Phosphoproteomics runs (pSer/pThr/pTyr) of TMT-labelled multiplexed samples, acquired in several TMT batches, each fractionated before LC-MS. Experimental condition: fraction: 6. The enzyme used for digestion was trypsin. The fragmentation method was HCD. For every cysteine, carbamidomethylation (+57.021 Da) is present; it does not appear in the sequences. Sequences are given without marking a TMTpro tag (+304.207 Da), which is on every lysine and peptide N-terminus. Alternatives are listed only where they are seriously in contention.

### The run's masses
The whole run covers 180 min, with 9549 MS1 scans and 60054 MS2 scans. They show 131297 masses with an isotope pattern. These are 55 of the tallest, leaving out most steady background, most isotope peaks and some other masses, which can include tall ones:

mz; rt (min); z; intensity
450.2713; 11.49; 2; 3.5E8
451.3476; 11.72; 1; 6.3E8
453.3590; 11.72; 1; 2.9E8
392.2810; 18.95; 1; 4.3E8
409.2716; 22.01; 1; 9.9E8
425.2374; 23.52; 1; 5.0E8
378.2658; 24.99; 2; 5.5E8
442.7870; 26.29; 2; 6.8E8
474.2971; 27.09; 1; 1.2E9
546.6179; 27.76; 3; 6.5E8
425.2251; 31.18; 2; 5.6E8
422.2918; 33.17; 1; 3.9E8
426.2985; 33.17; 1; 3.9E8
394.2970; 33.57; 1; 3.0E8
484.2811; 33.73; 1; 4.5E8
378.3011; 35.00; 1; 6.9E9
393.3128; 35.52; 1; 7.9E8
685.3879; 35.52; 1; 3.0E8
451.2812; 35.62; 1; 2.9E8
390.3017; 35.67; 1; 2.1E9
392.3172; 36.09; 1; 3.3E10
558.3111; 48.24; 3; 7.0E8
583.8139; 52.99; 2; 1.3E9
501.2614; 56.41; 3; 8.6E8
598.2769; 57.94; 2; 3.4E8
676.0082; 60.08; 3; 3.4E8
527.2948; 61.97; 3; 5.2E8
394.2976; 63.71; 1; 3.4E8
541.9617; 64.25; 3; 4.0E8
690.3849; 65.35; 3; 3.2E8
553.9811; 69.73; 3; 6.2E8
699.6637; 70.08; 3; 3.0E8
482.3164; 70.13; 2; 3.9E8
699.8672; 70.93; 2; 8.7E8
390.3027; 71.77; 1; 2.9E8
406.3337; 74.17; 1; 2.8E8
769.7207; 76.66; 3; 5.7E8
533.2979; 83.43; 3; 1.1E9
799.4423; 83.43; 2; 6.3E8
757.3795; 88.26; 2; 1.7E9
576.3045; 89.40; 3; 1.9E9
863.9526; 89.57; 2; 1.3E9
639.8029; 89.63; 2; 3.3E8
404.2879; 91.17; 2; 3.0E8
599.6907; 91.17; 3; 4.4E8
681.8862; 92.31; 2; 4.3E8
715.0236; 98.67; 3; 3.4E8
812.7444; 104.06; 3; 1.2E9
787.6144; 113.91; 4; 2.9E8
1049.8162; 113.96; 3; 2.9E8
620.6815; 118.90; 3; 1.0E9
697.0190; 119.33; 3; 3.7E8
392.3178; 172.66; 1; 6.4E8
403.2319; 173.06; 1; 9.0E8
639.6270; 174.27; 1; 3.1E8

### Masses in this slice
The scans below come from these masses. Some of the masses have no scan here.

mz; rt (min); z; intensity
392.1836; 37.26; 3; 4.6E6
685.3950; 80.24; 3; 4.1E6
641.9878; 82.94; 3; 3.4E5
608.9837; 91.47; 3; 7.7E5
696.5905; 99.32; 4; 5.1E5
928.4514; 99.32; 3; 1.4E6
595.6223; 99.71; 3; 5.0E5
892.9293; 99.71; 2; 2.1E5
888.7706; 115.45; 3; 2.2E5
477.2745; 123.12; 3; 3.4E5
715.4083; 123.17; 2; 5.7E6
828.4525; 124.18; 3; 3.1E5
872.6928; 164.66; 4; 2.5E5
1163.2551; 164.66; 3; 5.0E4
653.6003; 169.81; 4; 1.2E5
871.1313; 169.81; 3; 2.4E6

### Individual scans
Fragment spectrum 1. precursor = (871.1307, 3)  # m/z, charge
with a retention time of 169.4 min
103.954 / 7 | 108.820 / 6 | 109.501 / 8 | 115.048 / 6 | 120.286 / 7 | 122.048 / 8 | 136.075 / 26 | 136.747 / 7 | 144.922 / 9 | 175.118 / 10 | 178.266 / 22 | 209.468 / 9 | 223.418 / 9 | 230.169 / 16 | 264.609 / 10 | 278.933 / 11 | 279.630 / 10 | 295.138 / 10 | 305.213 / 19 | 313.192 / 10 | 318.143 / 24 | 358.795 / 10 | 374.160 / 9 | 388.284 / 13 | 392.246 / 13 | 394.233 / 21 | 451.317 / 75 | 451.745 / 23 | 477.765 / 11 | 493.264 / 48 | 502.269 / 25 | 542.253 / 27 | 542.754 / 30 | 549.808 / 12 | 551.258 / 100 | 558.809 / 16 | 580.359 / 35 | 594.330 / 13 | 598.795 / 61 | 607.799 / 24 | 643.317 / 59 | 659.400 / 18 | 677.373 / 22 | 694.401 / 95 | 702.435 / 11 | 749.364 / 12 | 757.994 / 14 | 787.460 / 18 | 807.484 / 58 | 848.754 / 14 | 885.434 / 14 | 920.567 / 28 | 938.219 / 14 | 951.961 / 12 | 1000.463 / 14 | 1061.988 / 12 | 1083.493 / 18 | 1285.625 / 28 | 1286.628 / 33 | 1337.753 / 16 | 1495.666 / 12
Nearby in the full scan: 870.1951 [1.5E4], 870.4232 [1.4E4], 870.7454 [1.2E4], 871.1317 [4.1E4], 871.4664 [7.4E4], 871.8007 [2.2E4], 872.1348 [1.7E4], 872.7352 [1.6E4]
Assigned peaks: 136.075 = immonium Y, 305.213 = whole tag, 451.317 = y1, 580.359 = y2, 659.400 = b4-H3PO4, 677.373 = y3-NH3, 694.401 = y3, 787.460 = b5-H3PO4, 807.484 = y4, 885.434 = b5, 920.567 = y5, 1000.463 = b6, 1083.493 = b7-H2O, 1285.625 = b9, 1286.628 = b9+i
Best hit: TIS[Phospho]AQDTLAYATALLNEK
Conf.: 55%
Lower-ranked matches: T[Phospho]ISAQDTLAYATALLNEK, probability 40%
Too few site-determining ions to place the modification firmly.

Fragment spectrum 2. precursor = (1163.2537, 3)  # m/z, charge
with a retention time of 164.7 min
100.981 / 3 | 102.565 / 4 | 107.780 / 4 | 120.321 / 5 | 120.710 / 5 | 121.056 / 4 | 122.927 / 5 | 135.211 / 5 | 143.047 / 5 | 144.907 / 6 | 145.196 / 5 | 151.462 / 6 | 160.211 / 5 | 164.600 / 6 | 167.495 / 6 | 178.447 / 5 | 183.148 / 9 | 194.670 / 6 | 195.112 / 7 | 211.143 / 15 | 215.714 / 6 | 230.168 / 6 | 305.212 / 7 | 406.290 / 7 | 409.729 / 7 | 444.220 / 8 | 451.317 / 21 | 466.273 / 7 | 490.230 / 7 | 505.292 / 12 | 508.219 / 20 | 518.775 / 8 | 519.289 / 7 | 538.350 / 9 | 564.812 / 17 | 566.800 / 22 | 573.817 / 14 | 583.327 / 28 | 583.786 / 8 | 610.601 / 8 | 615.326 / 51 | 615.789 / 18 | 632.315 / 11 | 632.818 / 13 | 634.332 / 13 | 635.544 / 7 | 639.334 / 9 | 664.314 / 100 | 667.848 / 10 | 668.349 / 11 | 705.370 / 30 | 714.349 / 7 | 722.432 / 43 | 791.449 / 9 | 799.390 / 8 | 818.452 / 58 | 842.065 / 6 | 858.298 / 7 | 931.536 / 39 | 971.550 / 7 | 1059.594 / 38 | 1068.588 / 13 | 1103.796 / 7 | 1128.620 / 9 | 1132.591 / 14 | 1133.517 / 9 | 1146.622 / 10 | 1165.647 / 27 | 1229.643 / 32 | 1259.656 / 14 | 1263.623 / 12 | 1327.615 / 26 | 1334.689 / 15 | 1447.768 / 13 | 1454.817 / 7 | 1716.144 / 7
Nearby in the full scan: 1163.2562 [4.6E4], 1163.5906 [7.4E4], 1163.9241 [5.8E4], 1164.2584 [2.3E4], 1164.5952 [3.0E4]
Assigned peaks: 183.148 = int(PI-CO), 195.112 = int(PP), 211.143 = int(PI), 305.212 = whole tag, 451.317 = y1, 505.292 = b2, 538.350 = y2, 566.800 = y8-H3PO4^2, 583.786 = y8-CH4SO^2, 615.326 = y9-H3PO4^2, 615.789 = y8^2, 632.315 = y9-CH4SO^2, 632.818 = y9-CH4SO^2+i, 634.332 = b3, 664.314 = y9^2, 705.370 = b4, 722.432 = y4, 791.449 = y5-H3PO4, 818.452 = b5, 931.536 = b6, 1059.594 = b7, 1128.620 = b8-H2O, 1132.591 = y8-H3PO4, 1133.517 = y7, 1146.622 = b8, 1229.643 = y9-H3PO4, 1259.656 = b9-H2O, 1263.623 = y9-CH4SO, 1327.615 = y9, 1334.689 = b10, 1447.768 = b11
Best hit: EAEALLQSMGLTTDSPIVPPPM[Oxidation]S[Phospho]PSSK
Conf.: 99%

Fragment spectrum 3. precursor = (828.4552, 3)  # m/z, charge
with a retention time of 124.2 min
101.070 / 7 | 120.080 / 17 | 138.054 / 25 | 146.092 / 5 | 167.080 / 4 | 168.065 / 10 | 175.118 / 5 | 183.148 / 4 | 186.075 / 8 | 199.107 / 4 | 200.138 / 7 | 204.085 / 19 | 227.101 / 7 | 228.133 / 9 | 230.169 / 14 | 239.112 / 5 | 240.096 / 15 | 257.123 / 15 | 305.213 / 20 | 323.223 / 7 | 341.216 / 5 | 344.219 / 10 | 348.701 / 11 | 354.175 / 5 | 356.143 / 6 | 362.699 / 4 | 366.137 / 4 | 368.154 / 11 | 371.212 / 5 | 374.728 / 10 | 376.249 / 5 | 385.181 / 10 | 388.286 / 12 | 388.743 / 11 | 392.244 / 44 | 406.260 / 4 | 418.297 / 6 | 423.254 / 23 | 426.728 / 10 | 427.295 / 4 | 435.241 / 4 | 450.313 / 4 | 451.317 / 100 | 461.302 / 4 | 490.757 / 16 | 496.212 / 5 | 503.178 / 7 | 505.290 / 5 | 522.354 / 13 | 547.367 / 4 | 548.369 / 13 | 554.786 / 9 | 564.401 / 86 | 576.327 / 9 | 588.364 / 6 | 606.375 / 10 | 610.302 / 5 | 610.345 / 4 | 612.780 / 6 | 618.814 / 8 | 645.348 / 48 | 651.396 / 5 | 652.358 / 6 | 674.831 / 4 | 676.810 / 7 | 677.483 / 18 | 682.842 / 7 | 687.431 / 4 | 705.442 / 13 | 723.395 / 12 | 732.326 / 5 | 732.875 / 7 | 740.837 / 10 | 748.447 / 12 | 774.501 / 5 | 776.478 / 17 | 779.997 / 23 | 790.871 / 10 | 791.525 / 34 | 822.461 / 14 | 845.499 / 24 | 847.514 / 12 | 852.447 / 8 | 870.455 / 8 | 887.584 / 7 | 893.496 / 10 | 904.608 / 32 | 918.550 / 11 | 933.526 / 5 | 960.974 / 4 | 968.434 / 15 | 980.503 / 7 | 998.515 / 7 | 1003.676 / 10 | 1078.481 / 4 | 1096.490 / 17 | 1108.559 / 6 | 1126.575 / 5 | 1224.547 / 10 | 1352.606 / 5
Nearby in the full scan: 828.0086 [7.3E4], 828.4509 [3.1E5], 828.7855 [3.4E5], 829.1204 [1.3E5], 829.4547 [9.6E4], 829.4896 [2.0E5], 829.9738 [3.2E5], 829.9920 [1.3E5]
Assigned peaks: 101.070 = immonium Q, 200.138 = int(QV-CO), 228.133 = int(QV), 257.123 = int(QQ), 305.213 = whole tag, 341.216 = int(QVL), 354.175 = int(PQQ), 385.181 = int(QQQ), 392.244 = b1, 451.317 = y1, 461.302 = a2, 564.401 = y2, 576.327 = b3, 645.348 = b4-H3PO4, 677.483 = y3, 774.501 = y4-NH3, 791.525 = y4, 870.455 = b6-H3PO4, 887.584 = y5-NH3, 904.608 = y5, 968.434 = b6, 998.515 = b7-H3PO4, 1003.676 = y6, 1078.481 = b7-H2O, 1096.490 = b7, 1126.575 = b8-H3PO4, 1224.547 = b8, 1352.606 = b9
Best hit: SPSS[Phospho]PQQQQQVLNILK
Conf.: 98%

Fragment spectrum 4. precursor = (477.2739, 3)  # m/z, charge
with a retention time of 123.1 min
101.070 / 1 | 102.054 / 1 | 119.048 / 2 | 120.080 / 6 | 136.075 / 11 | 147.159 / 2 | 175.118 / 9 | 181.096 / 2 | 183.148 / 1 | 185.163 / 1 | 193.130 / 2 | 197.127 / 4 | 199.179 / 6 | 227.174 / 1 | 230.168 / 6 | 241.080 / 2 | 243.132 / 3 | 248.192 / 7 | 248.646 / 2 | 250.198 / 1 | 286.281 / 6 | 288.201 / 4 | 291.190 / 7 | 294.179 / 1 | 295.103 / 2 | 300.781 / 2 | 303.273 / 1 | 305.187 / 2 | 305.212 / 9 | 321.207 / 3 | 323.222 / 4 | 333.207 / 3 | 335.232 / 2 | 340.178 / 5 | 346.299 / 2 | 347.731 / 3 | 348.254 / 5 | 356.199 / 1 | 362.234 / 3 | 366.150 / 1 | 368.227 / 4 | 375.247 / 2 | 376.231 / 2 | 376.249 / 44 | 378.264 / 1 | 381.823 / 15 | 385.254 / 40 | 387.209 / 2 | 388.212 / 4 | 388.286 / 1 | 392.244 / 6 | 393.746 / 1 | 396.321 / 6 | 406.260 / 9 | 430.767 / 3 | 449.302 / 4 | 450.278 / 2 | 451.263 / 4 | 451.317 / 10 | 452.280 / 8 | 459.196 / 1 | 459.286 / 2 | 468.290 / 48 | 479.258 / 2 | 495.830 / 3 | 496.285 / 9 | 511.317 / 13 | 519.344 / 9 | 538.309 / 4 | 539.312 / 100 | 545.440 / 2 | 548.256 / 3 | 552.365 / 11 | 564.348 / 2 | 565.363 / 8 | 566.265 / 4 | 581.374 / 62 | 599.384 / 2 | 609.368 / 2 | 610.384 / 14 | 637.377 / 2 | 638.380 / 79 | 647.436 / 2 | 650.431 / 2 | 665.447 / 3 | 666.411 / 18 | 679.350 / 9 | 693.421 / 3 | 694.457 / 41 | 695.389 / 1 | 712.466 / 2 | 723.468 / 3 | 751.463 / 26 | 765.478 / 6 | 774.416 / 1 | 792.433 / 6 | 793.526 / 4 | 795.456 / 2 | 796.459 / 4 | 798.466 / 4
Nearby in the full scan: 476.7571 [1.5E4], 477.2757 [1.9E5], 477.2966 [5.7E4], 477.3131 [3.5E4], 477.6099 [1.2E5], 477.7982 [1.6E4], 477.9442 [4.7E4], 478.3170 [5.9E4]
Assigned peaks: 136.075 = immonium Y, 175.118 = y1, 193.130 = y3^2, 199.179 = int(LI-CO), 227.174 = int(LI), 288.201 = y2, 291.190 = y5-H3PO4^2, 295.103 = int(IT[Phospho]), 305.212 = whole tag, 340.178 = y5^2, 347.731 = y6-H3PO4^2, 348.254 = a1, 368.227 = y3-NH3, 376.249 = b1, 385.254 = y3, 468.290 = y4-H3PO4, 511.317 = a2, 539.312 = b2, 548.256 = y4-H2O, 566.265 = y4, 581.374 = y5-H3PO4, 610.384 = a3, 638.380 = b3, 679.350 = y5, 694.457 = y6-H3PO4, 723.468 = a4, 751.463 = b4, 774.416 = y6-H2O, 792.433 = y6, 793.526 = y7-H3PO4
Best hit: AYVLIT[Phospho]PLR
Conf.: 99%

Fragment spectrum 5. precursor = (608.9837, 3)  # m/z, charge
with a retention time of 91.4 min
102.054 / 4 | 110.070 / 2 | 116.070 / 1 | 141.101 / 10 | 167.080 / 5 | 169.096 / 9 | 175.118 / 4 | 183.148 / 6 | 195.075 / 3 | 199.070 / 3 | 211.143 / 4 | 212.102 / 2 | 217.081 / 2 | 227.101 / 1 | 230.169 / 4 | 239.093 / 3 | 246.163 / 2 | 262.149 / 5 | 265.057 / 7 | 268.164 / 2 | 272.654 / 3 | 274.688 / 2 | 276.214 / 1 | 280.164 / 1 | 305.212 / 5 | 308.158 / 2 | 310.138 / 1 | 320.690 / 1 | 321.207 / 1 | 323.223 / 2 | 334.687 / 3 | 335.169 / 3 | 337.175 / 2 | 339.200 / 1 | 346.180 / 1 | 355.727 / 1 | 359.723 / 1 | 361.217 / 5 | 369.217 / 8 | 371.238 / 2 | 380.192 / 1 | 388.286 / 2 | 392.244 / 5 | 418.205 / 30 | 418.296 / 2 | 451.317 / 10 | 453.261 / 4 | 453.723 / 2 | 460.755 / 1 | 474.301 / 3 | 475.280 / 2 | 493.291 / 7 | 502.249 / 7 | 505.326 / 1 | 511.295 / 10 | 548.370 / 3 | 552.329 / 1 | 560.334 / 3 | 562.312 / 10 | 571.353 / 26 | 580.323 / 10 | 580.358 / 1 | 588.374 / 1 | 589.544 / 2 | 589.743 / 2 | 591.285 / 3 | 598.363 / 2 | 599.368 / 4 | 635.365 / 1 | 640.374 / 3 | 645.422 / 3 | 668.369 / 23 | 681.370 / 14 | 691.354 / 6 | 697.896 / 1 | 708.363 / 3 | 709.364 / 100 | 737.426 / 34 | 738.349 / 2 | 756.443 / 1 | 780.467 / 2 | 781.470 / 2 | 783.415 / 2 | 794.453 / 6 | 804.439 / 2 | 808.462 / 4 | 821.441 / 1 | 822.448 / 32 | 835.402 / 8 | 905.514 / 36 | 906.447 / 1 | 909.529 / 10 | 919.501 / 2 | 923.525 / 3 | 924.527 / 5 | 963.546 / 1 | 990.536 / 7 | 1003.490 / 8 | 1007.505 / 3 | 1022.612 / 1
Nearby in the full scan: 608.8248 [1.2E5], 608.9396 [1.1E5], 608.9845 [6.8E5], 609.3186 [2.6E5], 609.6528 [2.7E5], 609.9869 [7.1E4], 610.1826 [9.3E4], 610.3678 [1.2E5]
Assigned peaks: 102.054 = immonium E, 141.101 = int(PA-CO), 169.096 = int(PA), 175.118 = y1, 183.148 = int(IP-CO), 199.070 = int(SE-H2O), 211.143 = int(IP), 217.081 = int(SE), 262.149 = y2, 265.057 = int(PS[Phospho]), 305.212 = whole tag, 320.690 = y6-H3PO4^2, 361.217 = y3, 369.217 = y7-H3PO4^2, 392.244 = b1, 418.205 = y7^2, 453.261 = y9-H3PO4^2, 453.723 = y8^2, 474.301 = y4, 475.280 = b2-H2O, 493.291 = b2, 502.249 = y9^2, 552.329 = a3, 562.312 = b3-H2O, 571.353 = y5, 580.323 = b3, 640.374 = y6-H3PO4, 668.369 = y13-H3PO4^2, 681.370 = a4, 691.354 = b4-H2O, 709.364 = b4, 737.426 = y7-H3PO4, 738.349 = y6, 794.453 = a5, 804.439 = b5-H2O, 808.462 = y8-H3PO4, 822.448 = b5, 835.402 = y7, 905.514 = y9-H3PO4, 906.447 = y8, 919.501 = b6, 990.536 = b7, 1003.490 = y9
Best hit: STSEIPAPS[Phospho]PIVSR
Conf.: 99%

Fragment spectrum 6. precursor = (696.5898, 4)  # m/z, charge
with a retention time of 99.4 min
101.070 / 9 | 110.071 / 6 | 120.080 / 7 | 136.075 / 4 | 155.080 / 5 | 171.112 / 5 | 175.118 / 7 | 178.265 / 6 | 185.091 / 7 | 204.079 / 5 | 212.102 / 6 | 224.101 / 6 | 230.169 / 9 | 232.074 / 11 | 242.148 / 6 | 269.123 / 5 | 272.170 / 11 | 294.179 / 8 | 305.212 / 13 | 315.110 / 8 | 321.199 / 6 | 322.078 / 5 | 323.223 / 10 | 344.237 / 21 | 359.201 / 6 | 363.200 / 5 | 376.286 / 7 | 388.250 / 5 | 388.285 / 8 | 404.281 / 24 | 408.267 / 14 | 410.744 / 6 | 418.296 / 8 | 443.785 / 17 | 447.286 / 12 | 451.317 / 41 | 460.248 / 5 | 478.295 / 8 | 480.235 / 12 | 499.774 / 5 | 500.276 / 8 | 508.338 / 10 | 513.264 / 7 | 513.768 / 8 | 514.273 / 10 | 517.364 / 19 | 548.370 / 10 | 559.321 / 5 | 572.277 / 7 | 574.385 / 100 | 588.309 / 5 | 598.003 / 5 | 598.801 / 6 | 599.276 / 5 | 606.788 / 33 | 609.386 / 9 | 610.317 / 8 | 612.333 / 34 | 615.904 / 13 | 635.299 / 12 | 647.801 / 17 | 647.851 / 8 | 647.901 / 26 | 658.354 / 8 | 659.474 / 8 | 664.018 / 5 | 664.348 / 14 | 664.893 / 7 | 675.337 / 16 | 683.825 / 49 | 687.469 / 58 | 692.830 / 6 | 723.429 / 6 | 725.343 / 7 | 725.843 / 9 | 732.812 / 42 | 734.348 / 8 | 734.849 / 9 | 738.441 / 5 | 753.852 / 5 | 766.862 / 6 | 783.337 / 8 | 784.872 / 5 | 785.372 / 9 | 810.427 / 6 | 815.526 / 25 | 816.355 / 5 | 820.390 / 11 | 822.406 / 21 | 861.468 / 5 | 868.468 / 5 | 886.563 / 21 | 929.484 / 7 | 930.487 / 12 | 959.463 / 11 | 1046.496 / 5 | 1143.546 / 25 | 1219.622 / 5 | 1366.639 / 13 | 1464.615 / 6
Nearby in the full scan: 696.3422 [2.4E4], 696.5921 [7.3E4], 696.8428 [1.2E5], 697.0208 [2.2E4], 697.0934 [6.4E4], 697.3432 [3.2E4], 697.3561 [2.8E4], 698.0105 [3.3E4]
Assigned peaks: 101.070 = immonium Q, 110.071 = immonium H, 120.080 = immonium F, 155.080 = int(PG), 171.112 = int(LG), 175.118 = y1, 185.091 = int(PS), 204.079 = int(AC-CO), 232.074 = int(AC), 242.148 = int(LQ), 272.170 = y2, 305.212 = whole tag, 322.078 = int(PGS[Phospho]), 359.201 = y3, 376.286 = a1, 404.281 = b1, 460.248 = y4, 480.235 = y8^2, 517.364 = b2, 572.277 = y10^2, 574.385 = b3, 588.309 = y5, 606.788 = y11-H3PO4^2, 635.299 = y12-H3PO4^2, 659.474 = a4, 675.337 = y6, 683.825 = y13-H3PO4^2, 687.469 = b4, 732.812 = y13^2, 734.348 = y14-H3PO4^2, 734.849 = y14-H3PO4^2+i, 783.337 = y14^2, 784.872 = y15-H3PO4^2, 785.372 = y15-H3PO4^2+i, 815.526 = b5, 820.390 = y16-H3PO4^2, 822.406 = y7, 886.563 = b6, 959.463 = y8, 1046.496 = y9, 1143.546 = y10, 1366.639 = y13-H3PO4, 1464.615 = y13
Best hit: VLGLQACATTPGS[Phospho]PSHFSQTSPR
Conf.: 99%

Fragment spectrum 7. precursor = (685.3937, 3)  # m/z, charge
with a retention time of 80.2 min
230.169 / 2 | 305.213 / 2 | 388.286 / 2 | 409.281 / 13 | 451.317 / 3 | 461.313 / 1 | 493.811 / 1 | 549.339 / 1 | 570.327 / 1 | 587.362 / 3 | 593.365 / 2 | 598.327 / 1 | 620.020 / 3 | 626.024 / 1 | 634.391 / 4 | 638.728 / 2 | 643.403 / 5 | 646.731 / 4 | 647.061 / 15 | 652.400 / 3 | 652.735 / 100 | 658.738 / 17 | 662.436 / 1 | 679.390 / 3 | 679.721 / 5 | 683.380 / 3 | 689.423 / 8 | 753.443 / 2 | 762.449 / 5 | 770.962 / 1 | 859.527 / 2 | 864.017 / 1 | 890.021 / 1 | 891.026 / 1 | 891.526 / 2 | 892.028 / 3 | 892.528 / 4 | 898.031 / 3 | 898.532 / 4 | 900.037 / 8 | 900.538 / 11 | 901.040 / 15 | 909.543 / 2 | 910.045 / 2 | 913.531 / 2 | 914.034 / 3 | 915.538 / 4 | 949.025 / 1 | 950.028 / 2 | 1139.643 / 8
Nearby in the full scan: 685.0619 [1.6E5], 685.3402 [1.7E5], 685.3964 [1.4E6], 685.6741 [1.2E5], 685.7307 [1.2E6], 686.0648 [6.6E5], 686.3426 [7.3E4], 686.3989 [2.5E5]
Assigned peaks: 305.213 = whole tag, 409.281 = y4^2, 451.317 = y1, 461.313 = b1, 549.339 = y7-H3PO4^2, 570.327 = b8-H3PO4^2, 598.327 = y7^2, 634.391 = y9-H3PO4^2, 652.735 = precursor-H3PO4^3, 679.390 = precursor-H2O^3, 679.721 = precursor-NH3^3, 683.380 = y9^2, 689.423 = b3, 753.443 = b11-H3PO4^2, 859.527 = b5, 1139.643 = b8-H3PO4
Best hit: RLDGLPNS[Phospho]PIRK
Conf.: 55%
Lower-ranked matches: none of these, probability 45%

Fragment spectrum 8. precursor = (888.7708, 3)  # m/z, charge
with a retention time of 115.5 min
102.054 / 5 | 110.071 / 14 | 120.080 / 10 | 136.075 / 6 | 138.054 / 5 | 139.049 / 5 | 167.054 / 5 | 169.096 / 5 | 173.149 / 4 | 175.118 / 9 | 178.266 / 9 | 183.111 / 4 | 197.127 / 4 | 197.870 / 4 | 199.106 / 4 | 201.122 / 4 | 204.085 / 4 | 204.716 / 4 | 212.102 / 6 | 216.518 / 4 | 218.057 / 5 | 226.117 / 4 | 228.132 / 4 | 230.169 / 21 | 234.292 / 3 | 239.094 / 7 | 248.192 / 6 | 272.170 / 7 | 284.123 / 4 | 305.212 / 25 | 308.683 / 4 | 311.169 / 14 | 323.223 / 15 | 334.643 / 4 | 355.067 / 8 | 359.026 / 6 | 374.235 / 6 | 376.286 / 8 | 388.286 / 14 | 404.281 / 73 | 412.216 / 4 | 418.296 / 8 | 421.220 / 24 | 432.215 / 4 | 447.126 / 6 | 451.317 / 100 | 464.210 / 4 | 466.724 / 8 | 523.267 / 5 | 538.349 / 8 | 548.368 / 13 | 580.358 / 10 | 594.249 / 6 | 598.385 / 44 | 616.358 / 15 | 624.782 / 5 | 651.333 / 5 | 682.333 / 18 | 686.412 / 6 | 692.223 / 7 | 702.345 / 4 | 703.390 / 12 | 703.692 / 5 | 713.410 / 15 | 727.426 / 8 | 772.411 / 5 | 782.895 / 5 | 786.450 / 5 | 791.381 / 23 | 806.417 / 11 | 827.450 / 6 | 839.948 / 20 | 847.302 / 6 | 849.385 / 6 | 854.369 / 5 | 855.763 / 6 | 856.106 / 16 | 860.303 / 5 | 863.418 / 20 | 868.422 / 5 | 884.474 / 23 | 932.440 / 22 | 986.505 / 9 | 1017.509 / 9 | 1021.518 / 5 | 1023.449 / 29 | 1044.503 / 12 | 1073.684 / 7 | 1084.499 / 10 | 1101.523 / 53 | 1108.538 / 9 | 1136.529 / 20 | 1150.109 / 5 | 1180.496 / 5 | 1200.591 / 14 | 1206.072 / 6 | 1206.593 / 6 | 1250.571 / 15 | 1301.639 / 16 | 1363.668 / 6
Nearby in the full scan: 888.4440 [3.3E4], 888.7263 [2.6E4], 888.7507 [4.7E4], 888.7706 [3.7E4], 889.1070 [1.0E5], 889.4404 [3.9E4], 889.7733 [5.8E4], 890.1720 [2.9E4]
Assigned peaks: 120.080 = immonium F, 183.111 = int(TV-H2O), 201.122 = int(TV), 218.057 = int(GC), 228.132 = int(IN), 305.212 = whole tag, 376.286 = a1, 404.281 = b1, 447.126 = int(CGND), 451.317 = y1, 598.385 = y2, 616.358 = b3, 703.390 = b4, 713.410 = y3, 827.450 = y4, 863.418 = b5, 884.474 = y5, 1023.449 = b6, 1044.503 = y6, 1084.499 = y7-NH3, 1101.523 = y7, 1108.538 = a7, 1136.529 = b7, 1200.591 = y8, 1250.571 = b8, 1301.639 = y9, 1363.668 = b9
Best hit: VPDSCCINITVGCGNDFK
Conf.: 99%

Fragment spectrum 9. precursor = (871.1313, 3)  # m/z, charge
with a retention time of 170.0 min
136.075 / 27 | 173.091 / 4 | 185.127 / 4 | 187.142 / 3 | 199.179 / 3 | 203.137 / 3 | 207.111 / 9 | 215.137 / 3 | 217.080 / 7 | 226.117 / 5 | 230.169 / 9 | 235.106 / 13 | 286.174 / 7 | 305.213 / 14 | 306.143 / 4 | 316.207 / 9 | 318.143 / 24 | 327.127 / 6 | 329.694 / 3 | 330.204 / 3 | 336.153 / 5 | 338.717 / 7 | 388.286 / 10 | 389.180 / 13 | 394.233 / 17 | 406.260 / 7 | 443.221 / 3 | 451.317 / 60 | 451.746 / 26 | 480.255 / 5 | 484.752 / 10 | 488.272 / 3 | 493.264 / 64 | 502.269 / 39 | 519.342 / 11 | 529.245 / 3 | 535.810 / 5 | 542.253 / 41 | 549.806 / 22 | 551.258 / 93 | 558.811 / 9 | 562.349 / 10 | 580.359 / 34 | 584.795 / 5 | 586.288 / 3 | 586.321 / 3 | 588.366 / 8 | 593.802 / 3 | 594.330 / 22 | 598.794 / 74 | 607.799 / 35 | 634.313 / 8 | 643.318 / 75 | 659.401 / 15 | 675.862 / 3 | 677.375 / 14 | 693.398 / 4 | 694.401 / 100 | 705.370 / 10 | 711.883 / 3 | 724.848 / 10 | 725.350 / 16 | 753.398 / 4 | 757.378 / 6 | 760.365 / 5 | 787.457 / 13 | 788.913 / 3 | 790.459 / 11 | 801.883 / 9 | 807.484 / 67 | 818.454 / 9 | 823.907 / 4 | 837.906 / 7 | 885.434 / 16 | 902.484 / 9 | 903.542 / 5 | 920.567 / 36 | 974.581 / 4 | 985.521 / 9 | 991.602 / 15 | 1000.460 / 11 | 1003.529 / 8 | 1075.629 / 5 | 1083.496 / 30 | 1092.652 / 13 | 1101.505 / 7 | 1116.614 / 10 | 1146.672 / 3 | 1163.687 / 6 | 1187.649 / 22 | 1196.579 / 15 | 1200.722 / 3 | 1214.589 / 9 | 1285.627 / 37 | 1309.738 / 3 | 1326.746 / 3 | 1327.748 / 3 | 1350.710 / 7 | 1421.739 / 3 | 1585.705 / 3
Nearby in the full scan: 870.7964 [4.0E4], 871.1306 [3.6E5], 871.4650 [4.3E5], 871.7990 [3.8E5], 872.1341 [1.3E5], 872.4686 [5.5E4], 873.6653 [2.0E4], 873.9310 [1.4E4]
Assigned peaks: 136.075 = immonium Y, 173.091 = int(AT), 185.127 = int(LA), 187.142 = int(TL-CO), 207.111 = int(AY-CO), 215.137 = int(TL), 217.080 = int(DT), 235.106 = int(AY), 286.174 = int(TLA), 305.213 = whole tag, 306.143 = int(AYA), 318.143 = int(YAT-H2O), 336.153 = int(YAT), 406.260 = b1, 451.317 = y1, 519.342 = b2, 562.349 = y2-H2O, 580.359 = y2, 588.366 = b3-H3PO4, 659.401 = b4-H3PO4, 677.375 = y3-NH3, 694.401 = y3, 757.378 = b4, 787.457 = b5-H3PO4, 790.459 = y4-NH3, 807.484 = y4, 885.434 = b5, 902.484 = b6-H3PO4, 903.542 = y5-NH3, 920.567 = y5, 974.581 = y6-NH3, 991.602 = y6, 1000.460 = b6, 1003.529 = b7-H3PO4, 1075.629 = y7-NH3, 1083.496 = b7-H2O, 1092.652 = y7, 1101.505 = b7, 1116.614 = b8-H3PO4, 1163.687 = y8, 1187.649 = b9-H3PO4, 1196.579 = b8-H2O, 1214.589 = b8, 1285.627 = b9, 1326.746 = y9, 1327.748 = y9+i, 1350.710 = b10-H3PO4, 1421.739 = b11-H3PO4
Best hit: TIS[Phospho]AQDTLAYATALLNEK
Conf.: 98%

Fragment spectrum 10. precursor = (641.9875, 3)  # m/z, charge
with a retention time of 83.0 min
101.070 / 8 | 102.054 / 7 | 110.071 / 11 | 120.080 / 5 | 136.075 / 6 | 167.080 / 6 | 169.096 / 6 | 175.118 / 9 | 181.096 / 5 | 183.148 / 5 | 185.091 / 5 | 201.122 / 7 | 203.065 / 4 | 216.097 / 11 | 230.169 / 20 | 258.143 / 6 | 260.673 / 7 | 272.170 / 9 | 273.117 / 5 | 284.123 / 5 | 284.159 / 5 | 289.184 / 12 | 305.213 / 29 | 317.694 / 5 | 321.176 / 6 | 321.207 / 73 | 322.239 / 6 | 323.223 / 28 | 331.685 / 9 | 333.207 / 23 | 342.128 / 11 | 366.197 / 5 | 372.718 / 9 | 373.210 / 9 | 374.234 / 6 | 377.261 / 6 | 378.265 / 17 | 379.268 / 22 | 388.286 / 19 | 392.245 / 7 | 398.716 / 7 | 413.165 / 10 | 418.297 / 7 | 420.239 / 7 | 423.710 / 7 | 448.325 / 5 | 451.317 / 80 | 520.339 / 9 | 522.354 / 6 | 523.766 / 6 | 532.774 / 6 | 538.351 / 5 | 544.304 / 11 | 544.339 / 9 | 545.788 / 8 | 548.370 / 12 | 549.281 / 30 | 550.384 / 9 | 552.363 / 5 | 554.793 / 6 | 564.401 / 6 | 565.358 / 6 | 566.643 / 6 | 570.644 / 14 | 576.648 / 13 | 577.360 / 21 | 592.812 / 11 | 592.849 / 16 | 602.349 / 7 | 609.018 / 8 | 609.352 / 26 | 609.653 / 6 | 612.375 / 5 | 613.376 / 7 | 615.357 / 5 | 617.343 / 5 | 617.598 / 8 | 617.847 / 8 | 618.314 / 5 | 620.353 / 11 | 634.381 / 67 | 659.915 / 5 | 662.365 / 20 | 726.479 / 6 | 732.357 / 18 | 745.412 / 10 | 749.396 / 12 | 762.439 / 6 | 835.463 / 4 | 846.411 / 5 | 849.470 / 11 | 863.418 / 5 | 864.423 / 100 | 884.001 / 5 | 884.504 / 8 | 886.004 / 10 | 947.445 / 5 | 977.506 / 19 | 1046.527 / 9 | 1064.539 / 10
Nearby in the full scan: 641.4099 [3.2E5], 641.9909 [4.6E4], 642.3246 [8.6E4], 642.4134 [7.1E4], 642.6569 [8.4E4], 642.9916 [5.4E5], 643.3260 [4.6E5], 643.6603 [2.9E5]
Assigned peaks: 101.070 = immonium Q, 102.054 = immonium E, 260.673 = y2-H3PO4^2, 273.117 = int(SQG), 289.184 = y3-H3PO4^2, 305.213 = whole tag, 317.694 = y4-H3PO4^2, 392.245 = a1, 420.239 = b1, 451.317 = y1, 520.339 = y2-H3PO4, 549.281 = b2, 577.360 = y3-H3PO4, 618.314 = y2, 662.365 = b3, 732.357 = y4, 749.396 = b4, 762.439 = y5-H3PO4, 846.411 = b5-H2O, 849.470 = y6-H3PO4, 864.423 = b5, 947.445 = y6, 977.506 = b6, 1046.527 = b7-H2O, 1064.539 = b7
Best hit: DELSDISQGGS[Phospho]K
Conf.: 99%

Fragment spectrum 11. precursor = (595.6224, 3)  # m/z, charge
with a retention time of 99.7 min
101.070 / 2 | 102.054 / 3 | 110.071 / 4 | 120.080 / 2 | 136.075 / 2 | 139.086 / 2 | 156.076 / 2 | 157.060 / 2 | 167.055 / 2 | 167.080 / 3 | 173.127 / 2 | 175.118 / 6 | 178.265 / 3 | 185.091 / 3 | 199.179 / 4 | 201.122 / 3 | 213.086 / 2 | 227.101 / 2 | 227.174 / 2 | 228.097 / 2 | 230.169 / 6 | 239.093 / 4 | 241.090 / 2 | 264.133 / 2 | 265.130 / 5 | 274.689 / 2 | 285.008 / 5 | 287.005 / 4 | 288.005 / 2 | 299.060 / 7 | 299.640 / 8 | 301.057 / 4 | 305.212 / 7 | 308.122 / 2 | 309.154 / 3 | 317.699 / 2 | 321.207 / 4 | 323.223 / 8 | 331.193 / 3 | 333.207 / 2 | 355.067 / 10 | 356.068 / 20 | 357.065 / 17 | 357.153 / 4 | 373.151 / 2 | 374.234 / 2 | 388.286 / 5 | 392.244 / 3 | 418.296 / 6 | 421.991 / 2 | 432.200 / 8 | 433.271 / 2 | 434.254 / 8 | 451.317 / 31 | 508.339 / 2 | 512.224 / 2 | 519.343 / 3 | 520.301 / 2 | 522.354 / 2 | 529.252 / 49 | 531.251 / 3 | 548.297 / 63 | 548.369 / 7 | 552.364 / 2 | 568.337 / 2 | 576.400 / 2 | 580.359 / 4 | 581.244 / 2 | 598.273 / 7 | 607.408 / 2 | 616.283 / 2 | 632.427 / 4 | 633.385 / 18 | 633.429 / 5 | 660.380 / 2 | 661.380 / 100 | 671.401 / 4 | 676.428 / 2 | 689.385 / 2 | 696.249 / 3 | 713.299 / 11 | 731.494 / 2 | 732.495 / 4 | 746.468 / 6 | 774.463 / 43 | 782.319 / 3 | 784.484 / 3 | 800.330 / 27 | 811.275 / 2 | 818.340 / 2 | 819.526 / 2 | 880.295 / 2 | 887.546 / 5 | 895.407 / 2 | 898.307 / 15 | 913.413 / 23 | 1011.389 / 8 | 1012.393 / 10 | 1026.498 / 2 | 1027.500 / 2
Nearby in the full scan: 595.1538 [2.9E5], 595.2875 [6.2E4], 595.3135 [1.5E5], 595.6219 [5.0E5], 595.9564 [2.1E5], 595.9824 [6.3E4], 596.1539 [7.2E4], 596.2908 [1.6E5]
Assigned peaks: 102.054 = immonium E, 173.127 = int(LS-CO), 175.118 = y1, 199.179 = int(LL-CO), 201.122 = int(LS), 227.174 = int(LL), 265.130 = y4^2, 299.640 = y5-H3PO4^2, 305.212 = whole tag, 357.153 = y6-H3PO4^2, 432.200 = y3, 434.254 = b1, 512.224 = y4-NH3, 520.301 = a2, 529.252 = y4, 548.297 = b2, 598.273 = y5-H3PO4, 633.385 = a3, 661.380 = b3, 696.249 = y5, 713.299 = y6-H3PO4, 746.468 = a4, 774.463 = b4, 800.330 = y7-H3PO4, 811.275 = y6, 880.295 = y7-H2O, 887.546 = b5, 898.307 = y7, 913.413 = y8-H3PO4, 1011.389 = y8, 1012.393 = y8+i, 1026.498 = y9-H3PO4, 1027.500 = y9-H3PO4+i
Best hit: ENLLLSDS[Phospho]PPCR
Conf.: 99%

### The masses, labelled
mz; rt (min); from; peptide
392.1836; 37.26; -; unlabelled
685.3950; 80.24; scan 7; RLDGLPNS[Phospho]PIRK (uncertain)
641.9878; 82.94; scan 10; DELSDISQGGS[Phospho]K
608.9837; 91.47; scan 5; STSEIPAPS[Phospho]PIVSR
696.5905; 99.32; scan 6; VLGLQACATTPGS[Phospho]PSHFSQTSPR
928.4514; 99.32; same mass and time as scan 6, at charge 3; VLGLQACATTPGS[Phospho]PSHFSQTSPR
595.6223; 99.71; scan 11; ENLLLSDS[Phospho]PPCR
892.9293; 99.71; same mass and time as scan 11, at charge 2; ENLLLSDS[Phospho]PPCR
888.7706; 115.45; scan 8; VPDSCCINITVGCGNDFK
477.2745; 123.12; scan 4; AYVLIT[Phospho]PLR
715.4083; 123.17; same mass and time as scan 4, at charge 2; AYVLIT[Phospho]PLR
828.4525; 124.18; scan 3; SPSS[Phospho]PQQQQQVLNILK
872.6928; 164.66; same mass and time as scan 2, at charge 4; EAEALLQSMGLTTDSPIVPPPM[Oxidation]S[Phospho]PSSK
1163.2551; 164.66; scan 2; EAEALLQSMGLTTDSPIVPPPM[Oxidation]S[Phospho]PSSK
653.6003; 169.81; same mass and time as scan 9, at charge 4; TIS[Phospho]AQDTLAYATALLNEK
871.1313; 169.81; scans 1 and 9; TIS[Phospho]AQDTLAYATALLNEK